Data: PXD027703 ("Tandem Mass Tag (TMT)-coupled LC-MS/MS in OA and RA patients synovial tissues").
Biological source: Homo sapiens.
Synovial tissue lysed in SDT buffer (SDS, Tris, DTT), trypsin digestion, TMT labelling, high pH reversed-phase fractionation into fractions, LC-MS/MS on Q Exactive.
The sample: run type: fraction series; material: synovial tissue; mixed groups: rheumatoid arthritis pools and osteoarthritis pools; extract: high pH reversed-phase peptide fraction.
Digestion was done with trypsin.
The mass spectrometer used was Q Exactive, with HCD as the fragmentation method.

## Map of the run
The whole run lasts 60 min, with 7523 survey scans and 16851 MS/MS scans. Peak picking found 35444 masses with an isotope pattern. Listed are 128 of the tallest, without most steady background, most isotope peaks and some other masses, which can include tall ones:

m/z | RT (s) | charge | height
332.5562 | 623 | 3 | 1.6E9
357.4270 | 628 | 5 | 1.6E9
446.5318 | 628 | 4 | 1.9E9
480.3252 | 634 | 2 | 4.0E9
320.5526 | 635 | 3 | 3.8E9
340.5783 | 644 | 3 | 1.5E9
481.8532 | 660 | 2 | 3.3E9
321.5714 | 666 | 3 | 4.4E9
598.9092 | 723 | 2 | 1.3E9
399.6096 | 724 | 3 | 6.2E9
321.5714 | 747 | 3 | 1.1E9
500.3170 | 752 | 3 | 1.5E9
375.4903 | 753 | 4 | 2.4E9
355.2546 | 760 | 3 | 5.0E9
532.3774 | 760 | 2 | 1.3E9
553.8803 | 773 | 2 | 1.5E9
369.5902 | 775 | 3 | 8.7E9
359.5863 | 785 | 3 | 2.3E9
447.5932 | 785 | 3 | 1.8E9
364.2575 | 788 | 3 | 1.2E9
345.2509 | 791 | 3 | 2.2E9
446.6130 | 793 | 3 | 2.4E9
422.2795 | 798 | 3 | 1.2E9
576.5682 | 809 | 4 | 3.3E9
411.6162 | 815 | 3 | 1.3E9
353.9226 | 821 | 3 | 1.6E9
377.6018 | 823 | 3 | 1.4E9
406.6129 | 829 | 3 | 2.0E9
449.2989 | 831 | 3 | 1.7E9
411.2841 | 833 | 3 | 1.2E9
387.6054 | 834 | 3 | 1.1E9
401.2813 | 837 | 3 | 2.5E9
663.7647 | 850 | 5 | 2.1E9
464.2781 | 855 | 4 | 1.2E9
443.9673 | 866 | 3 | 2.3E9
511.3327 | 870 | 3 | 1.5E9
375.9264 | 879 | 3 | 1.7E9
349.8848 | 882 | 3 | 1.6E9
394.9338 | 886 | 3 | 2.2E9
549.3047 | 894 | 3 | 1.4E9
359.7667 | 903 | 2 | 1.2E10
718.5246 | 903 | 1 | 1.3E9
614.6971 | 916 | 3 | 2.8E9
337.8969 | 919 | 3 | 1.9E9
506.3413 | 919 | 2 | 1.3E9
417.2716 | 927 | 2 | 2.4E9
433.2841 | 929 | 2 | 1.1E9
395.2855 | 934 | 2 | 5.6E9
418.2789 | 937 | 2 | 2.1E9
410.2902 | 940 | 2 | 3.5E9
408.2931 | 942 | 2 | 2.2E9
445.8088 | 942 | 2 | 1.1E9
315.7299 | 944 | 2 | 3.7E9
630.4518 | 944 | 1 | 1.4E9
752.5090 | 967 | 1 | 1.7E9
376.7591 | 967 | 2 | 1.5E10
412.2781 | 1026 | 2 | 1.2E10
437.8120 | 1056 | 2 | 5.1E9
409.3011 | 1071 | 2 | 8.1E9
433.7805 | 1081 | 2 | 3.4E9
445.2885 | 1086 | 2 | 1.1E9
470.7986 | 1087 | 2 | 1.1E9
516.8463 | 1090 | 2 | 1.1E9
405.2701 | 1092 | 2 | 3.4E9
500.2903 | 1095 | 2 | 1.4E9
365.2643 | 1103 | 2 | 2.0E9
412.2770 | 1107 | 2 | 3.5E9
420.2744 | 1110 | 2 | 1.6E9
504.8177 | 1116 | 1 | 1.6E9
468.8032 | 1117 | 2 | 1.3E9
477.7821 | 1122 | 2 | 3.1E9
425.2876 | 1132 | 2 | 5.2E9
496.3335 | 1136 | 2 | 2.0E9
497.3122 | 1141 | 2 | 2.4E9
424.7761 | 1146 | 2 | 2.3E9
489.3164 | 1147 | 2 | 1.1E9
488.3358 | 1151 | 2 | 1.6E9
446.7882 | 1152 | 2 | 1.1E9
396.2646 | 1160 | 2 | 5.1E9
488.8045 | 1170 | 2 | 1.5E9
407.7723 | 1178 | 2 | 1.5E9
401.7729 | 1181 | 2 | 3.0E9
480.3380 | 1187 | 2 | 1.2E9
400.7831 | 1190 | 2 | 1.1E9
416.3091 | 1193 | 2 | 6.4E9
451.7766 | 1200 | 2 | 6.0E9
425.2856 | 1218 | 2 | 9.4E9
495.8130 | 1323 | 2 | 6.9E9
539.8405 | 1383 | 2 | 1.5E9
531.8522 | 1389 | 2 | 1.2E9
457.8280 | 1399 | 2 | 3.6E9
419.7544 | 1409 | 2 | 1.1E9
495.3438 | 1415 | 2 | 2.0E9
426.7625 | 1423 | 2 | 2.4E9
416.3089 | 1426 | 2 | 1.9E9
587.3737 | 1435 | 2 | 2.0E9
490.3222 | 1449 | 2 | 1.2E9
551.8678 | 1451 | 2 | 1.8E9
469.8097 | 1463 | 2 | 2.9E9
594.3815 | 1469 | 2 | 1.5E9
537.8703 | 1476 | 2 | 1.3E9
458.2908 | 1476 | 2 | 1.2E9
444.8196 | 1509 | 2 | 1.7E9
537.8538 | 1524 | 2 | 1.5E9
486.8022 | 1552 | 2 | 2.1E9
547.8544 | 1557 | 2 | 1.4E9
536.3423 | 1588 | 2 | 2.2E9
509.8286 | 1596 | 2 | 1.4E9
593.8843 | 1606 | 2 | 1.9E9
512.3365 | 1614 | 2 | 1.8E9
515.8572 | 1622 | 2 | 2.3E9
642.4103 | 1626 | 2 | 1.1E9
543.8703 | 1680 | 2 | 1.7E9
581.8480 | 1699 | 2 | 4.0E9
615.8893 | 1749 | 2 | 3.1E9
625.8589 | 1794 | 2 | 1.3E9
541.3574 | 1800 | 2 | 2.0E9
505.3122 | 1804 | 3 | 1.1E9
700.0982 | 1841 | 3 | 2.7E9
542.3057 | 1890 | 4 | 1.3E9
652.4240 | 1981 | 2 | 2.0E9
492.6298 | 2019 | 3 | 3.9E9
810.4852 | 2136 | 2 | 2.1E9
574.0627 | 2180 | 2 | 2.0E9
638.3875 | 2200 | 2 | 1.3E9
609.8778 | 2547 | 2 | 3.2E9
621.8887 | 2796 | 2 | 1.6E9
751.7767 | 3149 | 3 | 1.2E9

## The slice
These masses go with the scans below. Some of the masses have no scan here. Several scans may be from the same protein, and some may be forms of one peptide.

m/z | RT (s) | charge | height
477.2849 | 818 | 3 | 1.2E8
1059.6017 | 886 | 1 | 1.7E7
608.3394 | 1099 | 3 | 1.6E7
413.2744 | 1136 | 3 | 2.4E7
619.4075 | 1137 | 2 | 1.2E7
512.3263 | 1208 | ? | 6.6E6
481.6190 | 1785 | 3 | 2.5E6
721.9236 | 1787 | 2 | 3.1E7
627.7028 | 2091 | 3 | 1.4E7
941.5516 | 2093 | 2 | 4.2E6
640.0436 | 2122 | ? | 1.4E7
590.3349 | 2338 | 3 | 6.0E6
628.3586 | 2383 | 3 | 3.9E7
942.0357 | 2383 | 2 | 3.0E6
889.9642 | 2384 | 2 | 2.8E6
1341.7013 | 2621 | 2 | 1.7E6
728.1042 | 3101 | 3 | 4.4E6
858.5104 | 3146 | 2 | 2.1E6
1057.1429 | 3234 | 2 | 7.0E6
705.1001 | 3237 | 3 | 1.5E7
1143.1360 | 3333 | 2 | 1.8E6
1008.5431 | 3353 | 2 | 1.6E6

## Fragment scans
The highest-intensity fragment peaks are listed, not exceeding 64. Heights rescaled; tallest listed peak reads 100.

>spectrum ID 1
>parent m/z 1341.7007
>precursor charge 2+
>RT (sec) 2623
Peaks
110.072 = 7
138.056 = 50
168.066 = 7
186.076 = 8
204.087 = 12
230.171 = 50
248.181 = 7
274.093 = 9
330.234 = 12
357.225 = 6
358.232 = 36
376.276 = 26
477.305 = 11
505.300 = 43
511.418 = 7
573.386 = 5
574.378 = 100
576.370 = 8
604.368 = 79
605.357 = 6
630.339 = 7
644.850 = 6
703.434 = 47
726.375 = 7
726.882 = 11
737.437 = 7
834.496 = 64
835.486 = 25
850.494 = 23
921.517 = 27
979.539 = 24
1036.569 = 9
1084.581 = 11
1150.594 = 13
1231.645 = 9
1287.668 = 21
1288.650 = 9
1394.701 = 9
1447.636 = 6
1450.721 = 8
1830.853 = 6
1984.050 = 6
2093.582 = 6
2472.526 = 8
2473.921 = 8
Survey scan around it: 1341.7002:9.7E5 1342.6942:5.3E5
Ions assigned:
376.276: y1 +K[+229.1629]
574.378: y3 +PT
737.437: y4 +Y
834.496: y5 +P
921.517: y6 +S
1084.581: y7 +Y
1231.645: y8 +F
1394.701: y9 +Y
358.232: b1 +[+229.1629]-Q
505.300: b2 +F
604.368: b3 +V
703.434: b4 +V
850.494: b5 +F
979.539: b6 +E
1036.569: b7 +G
1150.594: b8 +N
1287.668: b9 +H
1450.721: b10 +Y
1830.853: b13-NH3
330.234: a1
477.305: a2
576.370: a3
110.072: Imm-H
230.171: cleaved tag
Rank 1: [+229.1629]-QFVVFEGNHYFYSPYPTK[+229.1629] selected as M+1
Estimated confidence: almost certain
Protein: Dolichyl-diphosphooligosaccharide--protein glycosyltransferase subunit 1 (RPN1, P04843)

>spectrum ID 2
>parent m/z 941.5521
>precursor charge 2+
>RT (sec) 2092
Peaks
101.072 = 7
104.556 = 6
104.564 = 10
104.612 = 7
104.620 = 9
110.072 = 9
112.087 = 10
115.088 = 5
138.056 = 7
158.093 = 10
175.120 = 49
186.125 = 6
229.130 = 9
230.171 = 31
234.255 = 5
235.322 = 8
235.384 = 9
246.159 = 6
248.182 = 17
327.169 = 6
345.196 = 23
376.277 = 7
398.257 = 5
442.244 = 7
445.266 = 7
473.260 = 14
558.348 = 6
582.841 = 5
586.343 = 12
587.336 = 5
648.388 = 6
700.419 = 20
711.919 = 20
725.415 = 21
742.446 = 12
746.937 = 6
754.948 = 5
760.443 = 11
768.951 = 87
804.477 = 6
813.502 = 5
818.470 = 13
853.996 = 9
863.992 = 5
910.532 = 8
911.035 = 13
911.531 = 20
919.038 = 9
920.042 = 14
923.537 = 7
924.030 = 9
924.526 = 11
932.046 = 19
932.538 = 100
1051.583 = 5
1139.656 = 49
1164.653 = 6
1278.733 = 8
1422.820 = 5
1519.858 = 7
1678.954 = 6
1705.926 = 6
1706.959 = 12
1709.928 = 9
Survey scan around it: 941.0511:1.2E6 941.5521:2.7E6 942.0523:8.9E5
Ions assigned:
175.120: y1 +R
246.159: y2 +A
587.336: y5 +QNV
700.419: y6 +L
813.502: y7 +L
1139.656: y10 +PTQ
648.388: y11++ +R
345.196: b1 +[+229.1629]-D
473.260: b2 +Q
586.343: b3 +L
742.446: b4 +R
1422.820: b10
711.919: b10++
768.951: b11++ +N
818.470: b12++ +V
1706.959: b13 +A
853.996: b13++
158.093: y1-NH3
229.130: y2-NH3
442.244: y4-NH3
924.526: y8-NH3
1278.733: y11-NH3
760.443: y13-NH3++
725.415: b4-NH3
923.537: b6-NH3
1051.583: b7-NH3
1164.653: b8-NH3
582.841: b8-NH3++
1519.858: b11-NH3
445.266: a2
558.348: a3
932.046: precursor-H2O++
932.538: precursor-NH3++
327.169: int PTQ
101.072: Imm-Q
112.087: Imm-R-NH3
230.171: cleaved tag
Rank 1: [+229.1629]-DQLRPTQLLQNVAR selected as M+1
Estimated confidence: almost certain
Protein: Myoferlin (MYOF, Q9NZM1)

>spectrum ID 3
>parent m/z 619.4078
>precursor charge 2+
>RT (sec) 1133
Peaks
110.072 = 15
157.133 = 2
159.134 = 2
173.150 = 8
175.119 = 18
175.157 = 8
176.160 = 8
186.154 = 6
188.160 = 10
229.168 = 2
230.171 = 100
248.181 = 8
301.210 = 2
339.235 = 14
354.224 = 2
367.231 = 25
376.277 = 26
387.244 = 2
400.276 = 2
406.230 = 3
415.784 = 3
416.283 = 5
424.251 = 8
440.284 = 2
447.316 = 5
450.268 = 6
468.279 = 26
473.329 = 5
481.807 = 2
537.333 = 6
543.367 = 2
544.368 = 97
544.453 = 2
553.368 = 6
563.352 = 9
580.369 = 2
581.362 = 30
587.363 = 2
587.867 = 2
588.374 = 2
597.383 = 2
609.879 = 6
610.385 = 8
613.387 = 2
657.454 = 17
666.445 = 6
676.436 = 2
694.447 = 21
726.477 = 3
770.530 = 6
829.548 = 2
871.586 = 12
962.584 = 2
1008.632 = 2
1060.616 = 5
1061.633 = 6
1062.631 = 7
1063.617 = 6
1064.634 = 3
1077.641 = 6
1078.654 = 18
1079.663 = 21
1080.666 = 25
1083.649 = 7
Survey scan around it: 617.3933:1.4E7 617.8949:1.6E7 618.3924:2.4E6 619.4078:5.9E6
Ions assigned:
376.277: y1 +K[+229.1629]
447.316: y2 +A
544.368: y3 +P
657.454: y4 +I
770.530: y5 +I
871.586: y6 +T
367.231: b1 +[+229.1629]-H
468.279: b2 +T
581.362: b3 +I
694.447: b4 +I
450.268: b2-H2O
563.352: b3-H2O
676.436: b4-H2O
387.244: b5-H2O++
339.235: a1
440.284: a2
553.368: a3
110.072: Imm-H
230.171: cleaved tag
Rank 1: [+229.1629]-HTIIPAK[+229.1629]
Estimated confidence: almost certain
Protein: Myoferlin (MYOF, Q9NZM1)

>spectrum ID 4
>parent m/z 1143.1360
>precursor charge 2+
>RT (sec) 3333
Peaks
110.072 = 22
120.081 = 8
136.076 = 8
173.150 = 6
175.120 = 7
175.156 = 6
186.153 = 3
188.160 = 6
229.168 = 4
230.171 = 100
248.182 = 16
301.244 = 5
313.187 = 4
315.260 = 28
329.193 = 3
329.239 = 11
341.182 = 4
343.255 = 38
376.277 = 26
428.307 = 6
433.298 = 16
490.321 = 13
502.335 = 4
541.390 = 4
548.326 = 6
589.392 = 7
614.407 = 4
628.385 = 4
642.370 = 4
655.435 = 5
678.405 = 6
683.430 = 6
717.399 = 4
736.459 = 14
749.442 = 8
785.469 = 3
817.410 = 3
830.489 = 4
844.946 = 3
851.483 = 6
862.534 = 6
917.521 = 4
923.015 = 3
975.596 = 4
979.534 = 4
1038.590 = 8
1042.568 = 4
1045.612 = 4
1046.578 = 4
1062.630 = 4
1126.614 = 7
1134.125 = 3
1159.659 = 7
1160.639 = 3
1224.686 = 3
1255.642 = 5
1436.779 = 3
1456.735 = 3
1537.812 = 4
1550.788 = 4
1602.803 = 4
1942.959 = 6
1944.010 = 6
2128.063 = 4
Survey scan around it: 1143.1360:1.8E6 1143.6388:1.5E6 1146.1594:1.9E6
Ions assigned:
376.277: y1 +K[+229.1629]
490.321: y2 +N
589.392: y3 +V
736.459: y4 +F
851.483: y5 +D
979.534: y6 +Q
1126.614: y7 +F
1255.642: y8 +E
343.255: b1 +[+229.1629]-L
683.430: b5
830.489: b6 +F
917.521: b7 +S
1159.659: b9 +LE
315.260: a1
655.435: a5
1134.125: precursor-H2O++
341.182: int PSGV
120.081: Imm-F
230.171: cleaved tag
Rank 1: [+229.1629]-LPSGVFSLEFQDFVNK[+229.1629]
Estimated confidence: almost certain
Protein: Dual specificity mitogen-activated protein kinase kinase 1 (MAP2K1, Q02750)

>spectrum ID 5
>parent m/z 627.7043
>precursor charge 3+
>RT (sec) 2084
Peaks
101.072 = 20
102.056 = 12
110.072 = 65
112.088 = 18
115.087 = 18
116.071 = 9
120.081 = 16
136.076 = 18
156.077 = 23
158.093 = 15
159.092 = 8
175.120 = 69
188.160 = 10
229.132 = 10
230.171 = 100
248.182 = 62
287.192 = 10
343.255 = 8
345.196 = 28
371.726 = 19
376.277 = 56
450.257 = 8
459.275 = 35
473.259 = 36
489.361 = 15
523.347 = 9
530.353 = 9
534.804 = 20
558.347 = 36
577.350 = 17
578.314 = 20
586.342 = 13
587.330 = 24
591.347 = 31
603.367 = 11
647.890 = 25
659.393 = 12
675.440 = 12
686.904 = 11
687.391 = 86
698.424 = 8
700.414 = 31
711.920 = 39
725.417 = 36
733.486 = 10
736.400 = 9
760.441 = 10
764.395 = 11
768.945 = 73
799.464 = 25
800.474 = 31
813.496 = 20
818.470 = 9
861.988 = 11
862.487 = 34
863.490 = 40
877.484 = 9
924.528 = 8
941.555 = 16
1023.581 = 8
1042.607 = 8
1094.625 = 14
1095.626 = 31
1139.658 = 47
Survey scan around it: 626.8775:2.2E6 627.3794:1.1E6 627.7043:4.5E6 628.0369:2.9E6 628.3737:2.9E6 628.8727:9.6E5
Ions assigned:
175.120: y1 +R
587.330: y5
700.414: y6 +L
813.496: y7 +L
941.555: y8 +Q
1042.607: y9 +T
1139.658: y10 +P
345.196: b1 +[+229.1629]-D
473.259: b2 +Q
586.342: b3 +L
371.726: b4++ +R
534.804: b7++ +PTQ
591.347: b8++ +L
647.890: b9++ +L
711.920: b10++ +Q
768.945: b11++ +N
818.470: b12++ +V
158.093: y1-NH3
229.132: y2-NH3
924.528: y8-NH3
760.441: y13-NH3++
725.417: b4-NH3
558.347: a3
101.072: Imm-Q
112.088: Imm-R-NH3
230.171: cleaved tag
Rank 1: [+229.1629]-DQLRPTQLLQNVAR
Estimated confidence: almost certain
Protein: Myoferlin (MYOF, Q9NZM1)

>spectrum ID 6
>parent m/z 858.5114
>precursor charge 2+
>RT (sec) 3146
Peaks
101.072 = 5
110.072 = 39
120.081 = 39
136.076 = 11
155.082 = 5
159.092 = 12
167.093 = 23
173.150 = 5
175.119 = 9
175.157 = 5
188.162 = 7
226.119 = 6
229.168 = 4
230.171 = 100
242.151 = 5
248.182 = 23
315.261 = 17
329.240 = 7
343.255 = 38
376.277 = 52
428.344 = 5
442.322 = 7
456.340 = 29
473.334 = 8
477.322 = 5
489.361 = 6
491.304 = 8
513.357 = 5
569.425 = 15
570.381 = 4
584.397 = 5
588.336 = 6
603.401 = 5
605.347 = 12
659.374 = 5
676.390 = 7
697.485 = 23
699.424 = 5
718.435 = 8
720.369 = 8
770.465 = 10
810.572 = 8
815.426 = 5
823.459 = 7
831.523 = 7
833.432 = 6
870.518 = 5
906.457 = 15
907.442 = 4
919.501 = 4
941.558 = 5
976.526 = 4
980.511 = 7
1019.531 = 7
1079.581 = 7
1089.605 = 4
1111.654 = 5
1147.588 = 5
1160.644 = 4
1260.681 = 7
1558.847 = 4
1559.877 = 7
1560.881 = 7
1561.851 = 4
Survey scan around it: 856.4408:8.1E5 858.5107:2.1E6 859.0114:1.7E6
Ions assigned:
376.277: y1 +K[+229.1629]
491.304: y2 +D
605.347: y3 +N
720.369: y4 +D
906.457: y5 +W
1019.531: y6 +I
1147.588: y7 +Q
1260.681: y8 +I
343.255: b1 +[+229.1629]-L
456.340: b2 +I
569.425: b3 +I
697.485: b4 +Q
810.572: b5 +I
315.261: a1
428.344: a2
101.072: Imm-Q
159.092: Imm-W
230.171: cleaved tag
Rank 1: [+229.1629]-LIIQIWDNDK[+229.1629]
Estimated confidence: almost certain
Protein: Myoferlin (MYOF, Q9NZM1)

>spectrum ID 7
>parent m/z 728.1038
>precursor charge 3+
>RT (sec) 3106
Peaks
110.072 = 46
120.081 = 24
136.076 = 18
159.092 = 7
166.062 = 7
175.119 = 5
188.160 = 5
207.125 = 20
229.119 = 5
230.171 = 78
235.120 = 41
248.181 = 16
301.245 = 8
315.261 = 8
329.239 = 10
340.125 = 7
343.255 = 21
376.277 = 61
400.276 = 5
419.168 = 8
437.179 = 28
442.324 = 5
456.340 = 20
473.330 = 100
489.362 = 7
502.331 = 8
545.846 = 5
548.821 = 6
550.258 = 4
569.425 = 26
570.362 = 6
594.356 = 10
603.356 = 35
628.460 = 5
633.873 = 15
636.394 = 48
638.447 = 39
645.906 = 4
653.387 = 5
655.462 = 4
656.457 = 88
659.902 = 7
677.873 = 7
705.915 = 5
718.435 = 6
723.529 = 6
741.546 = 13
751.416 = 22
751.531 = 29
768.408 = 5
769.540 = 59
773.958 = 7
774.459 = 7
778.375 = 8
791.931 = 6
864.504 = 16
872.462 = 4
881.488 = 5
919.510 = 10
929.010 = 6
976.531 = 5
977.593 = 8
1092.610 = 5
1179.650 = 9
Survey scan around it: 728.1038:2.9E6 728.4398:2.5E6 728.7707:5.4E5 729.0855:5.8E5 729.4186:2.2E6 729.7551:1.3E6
Ions assigned:
376.277: y1 +K[+229.1629]
473.330: y2 +P
636.394: y3 +Y
751.416: y4 +D
864.504: y5 +L
977.593: y6 +L
1092.610: y7 +D
1179.650: y8 +S
343.255: b1 +[+229.1629]-L
456.340: b2 +L
569.425: b3 +L
656.457: b4 +S
769.540: b5 +I
502.331: b7++ +PH
545.846: b8++ +S
603.356: b9++ +D
659.902: b10++ +L
773.958: b12++ +LD
638.447: b4-H2O
751.531: b5-H2O
594.356: b9-H2O++
315.261: a1
628.460: a4
741.546: a5
207.125: int PH-CO
229.119: int DL
235.120: int PH
340.125: int HSD
437.179: int PHSD
110.072: Imm-H
136.076: Imm-Y
230.171: cleaved tag
774.459: b12++ isotope
Rank 1: [+229.1629]-LLLSIPHSDLLDYPK[+229.1629]
Estimated confidence: almost certain
Protein: Exportin-7 (XPO7, Q9UIA9)

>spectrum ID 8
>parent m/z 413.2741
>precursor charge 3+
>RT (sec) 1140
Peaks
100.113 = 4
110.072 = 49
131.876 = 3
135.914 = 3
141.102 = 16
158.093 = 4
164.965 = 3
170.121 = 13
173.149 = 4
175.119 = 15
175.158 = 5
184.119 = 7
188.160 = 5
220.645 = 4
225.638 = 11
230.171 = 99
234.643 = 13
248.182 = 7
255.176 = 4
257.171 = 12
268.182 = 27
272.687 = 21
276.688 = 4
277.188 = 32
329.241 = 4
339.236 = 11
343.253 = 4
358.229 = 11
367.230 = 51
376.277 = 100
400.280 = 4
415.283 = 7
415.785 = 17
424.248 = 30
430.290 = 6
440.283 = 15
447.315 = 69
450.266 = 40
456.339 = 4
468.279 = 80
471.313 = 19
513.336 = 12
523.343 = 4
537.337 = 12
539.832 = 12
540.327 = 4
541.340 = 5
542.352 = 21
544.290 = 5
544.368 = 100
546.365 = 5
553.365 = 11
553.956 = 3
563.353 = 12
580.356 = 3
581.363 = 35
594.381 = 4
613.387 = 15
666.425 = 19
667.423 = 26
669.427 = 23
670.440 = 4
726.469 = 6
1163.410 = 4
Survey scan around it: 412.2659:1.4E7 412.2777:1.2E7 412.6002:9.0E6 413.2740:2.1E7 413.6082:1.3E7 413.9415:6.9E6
Same neutral mass as scan 3, in a different charge state and at about the same time. Recurring here: scan 3's b1, b2, b3, y1, y2 and y3.
Ions assigned:
376.277: y1 +K[+229.1629]
447.315: y2 +A
544.368: y3 +P
272.687: y3++
367.230: b1 +[+229.1629]-H
184.119: b1++
468.279: b2 +T
234.643: b2++
581.363: b3 +I
430.290: y2-NH3
450.266: b2-H2O
225.638: b2-H2O++
563.353: b3-H2O
339.236: a1
440.283: a2
553.365: a3
110.072: Imm-H
230.171: cleaved tag
Rank 1: [+229.1629]-HTIIPAK[+229.1629]
Estimated confidence: almost certain
Protein: Myoferlin (MYOF, Q9NZM1)

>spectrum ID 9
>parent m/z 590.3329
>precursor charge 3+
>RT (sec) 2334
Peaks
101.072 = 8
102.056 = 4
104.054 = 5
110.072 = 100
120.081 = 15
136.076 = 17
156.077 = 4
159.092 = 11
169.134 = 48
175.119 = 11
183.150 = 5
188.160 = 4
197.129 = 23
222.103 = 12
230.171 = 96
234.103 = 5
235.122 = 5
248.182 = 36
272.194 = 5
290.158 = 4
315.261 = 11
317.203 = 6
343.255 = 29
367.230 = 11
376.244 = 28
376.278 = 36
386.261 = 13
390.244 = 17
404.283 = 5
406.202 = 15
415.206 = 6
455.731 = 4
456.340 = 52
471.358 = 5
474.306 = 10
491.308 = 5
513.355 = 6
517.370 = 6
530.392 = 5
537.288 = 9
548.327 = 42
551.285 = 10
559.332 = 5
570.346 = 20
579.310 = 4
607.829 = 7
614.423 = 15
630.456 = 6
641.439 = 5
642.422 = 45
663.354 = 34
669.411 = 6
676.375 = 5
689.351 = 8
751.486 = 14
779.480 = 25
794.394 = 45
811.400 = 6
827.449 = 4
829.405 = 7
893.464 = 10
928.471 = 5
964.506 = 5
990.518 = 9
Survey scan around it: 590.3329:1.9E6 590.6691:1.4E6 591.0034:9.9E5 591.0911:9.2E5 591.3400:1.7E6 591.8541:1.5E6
Ions assigned:
376.278: y1 +K[+229.1629]
491.308: y2 +D
548.327: y3 +G
663.354: y4 +N[+0.9840]
794.394: y5 +M
893.464: y6 +V
990.518: y7 +P
343.255: b1 +[+229.1629]-L
456.340: b2 +L
642.422: b3 +W
779.480: b4 +H
390.244: b4++
315.261: a1
614.423: a3
751.486: a4
169.134: int PV-CO
197.129: int PV
235.122: int HP
104.054: Imm-M
110.072: Imm-H
159.092: Imm-W
230.171: cleaved tag
Rank 1: [+229.1629]-LLWHPVMN[+0.9840]GDK[+229.1629]
Estimated confidence: almost certain
Protein: Myoferlin (MYOF, Q9NZM1)

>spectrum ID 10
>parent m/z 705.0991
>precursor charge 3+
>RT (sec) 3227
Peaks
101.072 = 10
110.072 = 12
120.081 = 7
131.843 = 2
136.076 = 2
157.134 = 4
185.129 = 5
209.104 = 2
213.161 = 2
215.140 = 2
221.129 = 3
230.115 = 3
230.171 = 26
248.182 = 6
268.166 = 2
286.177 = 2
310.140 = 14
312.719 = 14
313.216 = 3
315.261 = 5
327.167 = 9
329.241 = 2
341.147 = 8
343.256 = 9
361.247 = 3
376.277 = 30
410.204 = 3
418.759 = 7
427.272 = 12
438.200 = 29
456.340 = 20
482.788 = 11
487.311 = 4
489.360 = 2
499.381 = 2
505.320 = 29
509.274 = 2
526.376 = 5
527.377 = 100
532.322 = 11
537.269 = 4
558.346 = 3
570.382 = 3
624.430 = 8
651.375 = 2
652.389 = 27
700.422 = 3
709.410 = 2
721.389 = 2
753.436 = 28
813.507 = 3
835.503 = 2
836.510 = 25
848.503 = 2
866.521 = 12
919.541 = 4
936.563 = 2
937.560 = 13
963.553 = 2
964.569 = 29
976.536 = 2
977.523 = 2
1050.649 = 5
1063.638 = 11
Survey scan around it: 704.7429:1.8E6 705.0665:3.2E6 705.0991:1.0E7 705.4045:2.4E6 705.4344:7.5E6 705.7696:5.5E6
Ions assigned:
376.277: y1 +K[+229.1629]
505.320: y2 +E
652.389: y3 +F
753.436: y4 +T
866.521: y5 +L
937.560: y6 +A
1050.649: y7 +I
343.256: b1 +[+229.1629]-I
456.340: b2 +I
527.377: b3 +A
624.430: b4 +P
836.510: b6 +PD
964.569: b7 +Q
1063.638: b8 +V
487.311: y2-H2O
848.503: y5-H2O
919.541: y6-H2O
315.261: a1
499.381: a3
157.134: int IA-CO
185.129: int IA
213.161: int VI
215.140: int LT
268.166: int ALT-H2O
286.177: int ALT
310.140: int PPD
341.147: int PDQ
438.200: int PPDQ
537.269: int PPDQV
101.072: Imm-Q
120.081: Imm-F
230.171: cleaved tag
Rank 1: [+229.1629]-IIAPPDQVIALTFEK[+229.1629]
Estimated confidence: almost certain
Protein: Procollagen C-endopeptidase enhancer 1 (PCOLCE, Q15113)

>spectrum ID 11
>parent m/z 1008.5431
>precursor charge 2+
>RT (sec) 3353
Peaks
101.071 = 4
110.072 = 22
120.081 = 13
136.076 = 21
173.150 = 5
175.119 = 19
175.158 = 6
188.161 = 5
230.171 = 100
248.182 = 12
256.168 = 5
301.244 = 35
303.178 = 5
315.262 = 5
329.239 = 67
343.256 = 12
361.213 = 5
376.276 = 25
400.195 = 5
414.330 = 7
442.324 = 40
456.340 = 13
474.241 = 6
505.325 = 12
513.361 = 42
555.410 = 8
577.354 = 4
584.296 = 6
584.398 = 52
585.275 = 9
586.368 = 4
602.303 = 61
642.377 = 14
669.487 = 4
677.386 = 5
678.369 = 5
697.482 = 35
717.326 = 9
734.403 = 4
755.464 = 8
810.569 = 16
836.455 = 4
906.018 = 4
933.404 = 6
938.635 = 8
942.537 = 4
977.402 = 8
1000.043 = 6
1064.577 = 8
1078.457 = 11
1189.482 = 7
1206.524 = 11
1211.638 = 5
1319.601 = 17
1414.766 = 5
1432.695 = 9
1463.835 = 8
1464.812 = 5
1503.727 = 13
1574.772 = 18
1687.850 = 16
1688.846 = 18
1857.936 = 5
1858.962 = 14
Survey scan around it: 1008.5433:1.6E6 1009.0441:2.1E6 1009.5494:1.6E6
Ions assigned:
175.119: y1 +R
303.178: y2 +Q
474.241: y4 +GN
602.303: y5 +Q
717.326: y6 +D
977.402: y8 +ME
1078.457: y9 +T
1206.524: y10 +Q
1319.601: y11 +L
1432.695: y12 +L
1503.727: y13 +A
1574.772: y14 +A
1687.850: y15 +I
329.239: b1 +[+229.1629]-V
442.324: b2 +I
513.361: b3 +A
584.398: b4 +A
697.482: b5 +L
810.569: b6 +L
938.635: b7 +Q
400.195: y3-NH3
585.275: y5-NH3
1189.482: y10-NH3
301.244: a1
414.330: a2
669.487: a5
1000.043: precursor-NH3++
256.168: int IAA
101.071: Imm-Q
230.171: cleaved tag
1688.846: y15 isotope
Rank 1: [+229.1629]-VIAALLQTMEDQGNQR
Estimated confidence: almost certain
Protein: Importin-5 (IPO5, O00410)

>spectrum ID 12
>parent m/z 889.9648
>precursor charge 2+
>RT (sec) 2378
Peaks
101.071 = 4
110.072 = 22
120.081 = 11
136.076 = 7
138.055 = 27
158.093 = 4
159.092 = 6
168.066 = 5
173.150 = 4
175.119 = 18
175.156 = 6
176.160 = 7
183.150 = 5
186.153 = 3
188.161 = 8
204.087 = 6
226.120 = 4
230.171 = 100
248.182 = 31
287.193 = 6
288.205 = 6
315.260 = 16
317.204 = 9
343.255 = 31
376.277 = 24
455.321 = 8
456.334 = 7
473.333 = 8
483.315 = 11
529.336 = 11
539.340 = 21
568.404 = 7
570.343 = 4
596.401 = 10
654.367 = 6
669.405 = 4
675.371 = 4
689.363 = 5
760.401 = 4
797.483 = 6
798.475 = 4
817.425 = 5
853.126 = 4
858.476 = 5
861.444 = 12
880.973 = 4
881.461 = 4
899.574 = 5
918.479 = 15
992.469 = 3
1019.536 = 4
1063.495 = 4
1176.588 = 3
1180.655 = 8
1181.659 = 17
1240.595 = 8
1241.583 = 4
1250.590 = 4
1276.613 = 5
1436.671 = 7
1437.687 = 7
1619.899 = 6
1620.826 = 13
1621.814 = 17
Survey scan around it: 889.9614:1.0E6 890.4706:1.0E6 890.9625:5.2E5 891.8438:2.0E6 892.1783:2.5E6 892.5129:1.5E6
Ions assigned:
376.277: y1 +K[+229.1629]
539.340: y2 +Y
654.367: y3 +D
817.425: y4 +Y
918.479: y5 +T
1019.536: y6 +T
1250.590: y8 +C[+57.0215]A
1436.671: y9 +W
343.255: b1 +[+229.1629]-L
529.336: b2 +W
689.363: b3 +C[+57.0215]
760.401: b4 +A
861.444: b5 +T
1240.595: b8 +TYD
315.260: a1
880.973: precursor-H2O++
881.461: precursor-NH3++
136.076: Imm-Y
159.092: Imm-W
230.171: cleaved tag
Rank 1: [+229.1629]-LWC[+57.0215]ATTYDYK[+229.1629]
Estimated confidence: almost certain
Protein: Protein sel-1 homolog 1 (SEL1L, Q9UBV2)

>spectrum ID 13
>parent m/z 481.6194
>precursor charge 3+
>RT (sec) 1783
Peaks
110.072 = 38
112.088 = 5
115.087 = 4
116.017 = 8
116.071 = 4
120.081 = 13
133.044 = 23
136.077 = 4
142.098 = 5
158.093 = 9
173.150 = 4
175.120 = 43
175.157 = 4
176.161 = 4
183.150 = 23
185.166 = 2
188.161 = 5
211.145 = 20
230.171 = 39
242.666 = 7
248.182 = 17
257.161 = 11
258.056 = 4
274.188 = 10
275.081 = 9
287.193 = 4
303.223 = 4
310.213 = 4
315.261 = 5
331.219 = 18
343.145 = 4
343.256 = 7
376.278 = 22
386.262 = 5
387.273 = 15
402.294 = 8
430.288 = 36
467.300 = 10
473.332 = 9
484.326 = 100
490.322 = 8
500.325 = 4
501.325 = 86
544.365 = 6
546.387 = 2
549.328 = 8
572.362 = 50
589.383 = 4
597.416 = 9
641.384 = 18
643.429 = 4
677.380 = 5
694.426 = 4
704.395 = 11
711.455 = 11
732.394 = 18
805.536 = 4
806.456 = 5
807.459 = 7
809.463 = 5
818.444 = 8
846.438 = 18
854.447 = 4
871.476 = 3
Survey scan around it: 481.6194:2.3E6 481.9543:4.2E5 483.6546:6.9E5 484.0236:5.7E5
Ions assigned:
175.120: y1 +R
274.188: y2 +V
387.273: y3 +I
484.326: y4 +P
242.666: y4++
597.416: y5 +L
711.455: y6 +N
331.219: b1 +[+229.1629]-T
430.288: b2 +V
501.325: b3 +A
572.362: b4 +A
732.394: b5 +C[+57.0215]
846.438: b6 +N
158.093: y1-NH3
257.161: y2-NH3
467.300: y4-NH3
694.426: y6-NH3
303.223: a1
402.294: a2
473.332: a3
544.365: a4
704.395: a5
818.444: a6
183.150: int LP-CO
211.145: int LP
275.081: int C[+57.0215]N
310.213: int PIV
112.088: Imm-R-NH3
133.044: Imm-C(cam)
230.171: cleaved tag
Rank 1: [+229.1629]-TVAAC[+57.0215]NLPIVR
Estimated confidence: almost certain
Protein: Protein AMBP (AMBP, P02760)

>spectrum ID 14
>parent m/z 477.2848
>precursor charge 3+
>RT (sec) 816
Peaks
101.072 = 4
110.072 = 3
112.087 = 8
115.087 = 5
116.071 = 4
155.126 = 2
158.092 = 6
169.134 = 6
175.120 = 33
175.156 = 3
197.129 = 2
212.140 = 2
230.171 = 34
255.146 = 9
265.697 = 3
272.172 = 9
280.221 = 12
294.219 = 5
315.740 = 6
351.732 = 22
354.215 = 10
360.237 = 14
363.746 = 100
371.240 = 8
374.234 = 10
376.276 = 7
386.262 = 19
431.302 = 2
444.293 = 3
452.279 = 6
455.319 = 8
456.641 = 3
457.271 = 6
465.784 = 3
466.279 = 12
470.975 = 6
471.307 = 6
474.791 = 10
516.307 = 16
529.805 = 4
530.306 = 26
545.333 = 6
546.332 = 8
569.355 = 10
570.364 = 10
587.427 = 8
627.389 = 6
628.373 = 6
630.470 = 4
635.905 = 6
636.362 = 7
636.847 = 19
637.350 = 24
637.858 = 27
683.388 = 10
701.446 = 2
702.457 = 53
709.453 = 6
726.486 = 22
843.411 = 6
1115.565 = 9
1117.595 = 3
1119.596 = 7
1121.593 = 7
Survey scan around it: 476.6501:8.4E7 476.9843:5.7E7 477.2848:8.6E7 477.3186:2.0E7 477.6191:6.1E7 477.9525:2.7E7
Ions assigned:
175.120: y1 +R
371.240: y3 +PV
683.388: y6 +PSQ
843.411: y7 +C[+57.0215]
587.427: b1 +[+229.1629]-K[+229.1629]
294.219: b1++
374.234: b2++ +C[+57.0215]
466.279: b4++ +PS
530.306: b5++ +Q
628.373: b7++ +PV
158.092: y1-NH3
354.215: y3-NH3
457.271: b4-H2O++
101.072: Imm-Q
112.087: Imm-R-NH3
230.171: cleaved tag
Rank 1: [+229.1629]-K[+229.1629]C[+57.0215]PSQPVR
Estimated confidence: highly likely
Protein: Procollagen C-endopeptidase enhancer 1 (PCOLCE, Q15113)

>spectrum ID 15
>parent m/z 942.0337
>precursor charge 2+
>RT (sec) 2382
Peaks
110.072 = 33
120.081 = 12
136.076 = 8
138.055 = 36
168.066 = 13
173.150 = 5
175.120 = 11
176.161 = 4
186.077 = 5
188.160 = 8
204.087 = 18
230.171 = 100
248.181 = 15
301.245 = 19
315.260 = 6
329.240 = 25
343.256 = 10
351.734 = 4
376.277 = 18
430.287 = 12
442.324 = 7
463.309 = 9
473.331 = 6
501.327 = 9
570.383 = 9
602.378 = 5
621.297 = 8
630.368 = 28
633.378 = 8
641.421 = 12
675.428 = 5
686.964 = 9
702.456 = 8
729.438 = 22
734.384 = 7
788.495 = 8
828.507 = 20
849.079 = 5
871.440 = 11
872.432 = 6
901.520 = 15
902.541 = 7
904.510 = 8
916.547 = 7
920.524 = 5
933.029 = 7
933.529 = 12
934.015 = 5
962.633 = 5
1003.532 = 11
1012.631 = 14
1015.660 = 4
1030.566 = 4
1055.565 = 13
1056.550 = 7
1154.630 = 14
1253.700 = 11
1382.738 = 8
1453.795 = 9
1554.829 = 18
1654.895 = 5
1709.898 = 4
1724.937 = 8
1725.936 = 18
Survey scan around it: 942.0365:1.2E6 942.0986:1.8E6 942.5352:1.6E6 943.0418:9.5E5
Ions assigned:
175.120: y1 +R
621.297: y7
734.384: y8 +L
871.440: y9 +H
1055.565: y11 +LA
1154.630: y12 +V
1253.700: y13 +V
1382.738: y14 +E
1554.829: y16 +TA
329.240: b1 +[+229.1629]-V
430.287: b2 +T
501.327: b3 +A
630.368: b4 +E
729.438: b5 +V
828.507: b6 +V
1012.631: b8 +LA
301.245: a1
473.331: a3
602.378: a4
933.029: precursor-H2O++
933.529: precursor-NH3++
110.072: Imm-H
230.171: cleaved tag
Rank 1: [+229.1629]-VTAEVVLAHLGGGSTSR
Estimated confidence: almost certain
Protein: Dolichyl-diphosphooligosaccharide--protein glycosyltransferase subunit 1 (RPN1, P04843)

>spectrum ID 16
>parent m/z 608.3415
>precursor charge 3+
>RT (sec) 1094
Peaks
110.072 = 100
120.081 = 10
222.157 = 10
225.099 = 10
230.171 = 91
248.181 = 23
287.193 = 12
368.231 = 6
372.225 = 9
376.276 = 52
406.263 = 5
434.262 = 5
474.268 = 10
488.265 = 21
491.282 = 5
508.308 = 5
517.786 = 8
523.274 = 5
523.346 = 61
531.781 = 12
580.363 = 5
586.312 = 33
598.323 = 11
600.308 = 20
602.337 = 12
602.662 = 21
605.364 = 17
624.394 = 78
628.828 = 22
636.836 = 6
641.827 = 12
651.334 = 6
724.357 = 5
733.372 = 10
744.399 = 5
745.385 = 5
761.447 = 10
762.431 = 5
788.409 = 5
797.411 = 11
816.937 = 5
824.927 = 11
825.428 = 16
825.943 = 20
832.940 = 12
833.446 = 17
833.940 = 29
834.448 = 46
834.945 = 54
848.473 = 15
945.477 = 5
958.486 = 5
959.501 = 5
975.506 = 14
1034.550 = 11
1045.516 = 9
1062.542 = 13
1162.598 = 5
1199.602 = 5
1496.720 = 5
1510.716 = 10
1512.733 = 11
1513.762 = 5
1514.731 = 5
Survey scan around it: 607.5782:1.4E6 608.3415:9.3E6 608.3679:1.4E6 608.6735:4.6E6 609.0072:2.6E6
Ions assigned: -
Rank 1: not identified

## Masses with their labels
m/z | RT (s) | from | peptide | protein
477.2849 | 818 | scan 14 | [+229.1629]-K[+229.1629]C[+57.0215]PSQPVR | PCOLCE
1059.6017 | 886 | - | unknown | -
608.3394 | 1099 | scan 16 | unknown | -
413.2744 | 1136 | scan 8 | [+229.1629]-HTIIPAK[+229.1629] | MYOF
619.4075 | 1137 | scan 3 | [+229.1629]-HTIIPAK[+229.1629] | MYOF
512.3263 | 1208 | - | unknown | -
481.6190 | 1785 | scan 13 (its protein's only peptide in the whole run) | [+229.1629]-TVAAC[+57.0215]NLPIVR | AMBP (rests on one peptide)
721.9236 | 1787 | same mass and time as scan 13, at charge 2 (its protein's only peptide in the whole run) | [+229.1629]-TVAAC[+57.0215]NLPIVR | AMBP (rests on one peptide)
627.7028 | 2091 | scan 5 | [+229.1629]-DQLRPTQLLQNVAR | MYOF
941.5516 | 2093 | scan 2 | [+229.1629]-DQLRPTQLLQNVAR selected as M+1 | MYOF
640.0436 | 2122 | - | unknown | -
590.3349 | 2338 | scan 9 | [+229.1629]-LLWHPVMN[+0.9840]GDK[+229.1629] | MYOF
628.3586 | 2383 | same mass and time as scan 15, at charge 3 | [+229.1629]-VTAEVVLAHLGGGSTSR | RPN1
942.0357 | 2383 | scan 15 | [+229.1629]-VTAEVVLAHLGGGSTSR | RPN1
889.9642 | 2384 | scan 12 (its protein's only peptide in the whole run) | [+229.1629]-LWC[+57.0215]ATTYDYK[+229.1629] | SEL1L (rests on one peptide)
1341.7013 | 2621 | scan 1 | [+229.1629]-QFVVFEGNHYFYSPYPTK[+229.1629] selected as M+1 | RPN1
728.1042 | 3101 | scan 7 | [+229.1629]-LLLSIPHSDLLDYPK[+229.1629] | XPO7
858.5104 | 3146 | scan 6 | [+229.1629]-LIIQIWDNDK[+229.1629] | MYOF
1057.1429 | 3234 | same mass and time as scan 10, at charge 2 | [+229.1629]-IIAPPDQVIALTFEK[+229.1629] | PCOLCE
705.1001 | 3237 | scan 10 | [+229.1629]-IIAPPDQVIALTFEK[+229.1629] | PCOLCE
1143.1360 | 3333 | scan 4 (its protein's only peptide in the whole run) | [+229.1629]-LPSGVFSLEFQDFVNK[+229.1629] | MAP2K1 (rests on one peptide)
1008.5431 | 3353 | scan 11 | [+229.1629]-VIAALLQTMEDQGNQR | IPO5

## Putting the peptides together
- Scans 1 and 15: 2 peptides of Dolichyl-diphosphooligosaccharide--protein glycosyltransferase subunit 1 (RPN1, P04843). These scans cover residues 49-65 and 152-169 of its 607 residues.
- Scans 2, 3, 5, 6, 8 and 9: 4 peptides of Myoferlin (MYOF, Q9NZM1). These scans cover residues 1248-1258, 1669-1682, 1883-1892 and 1908-1914 of its 2061 residues.
- Scans 10 and 14: 2 peptides of Procollagen C-endopeptidase enhancer 1 (PCOLCE, Q15113). These scans cover residues 190-204 and 436-443 of its 449 residues.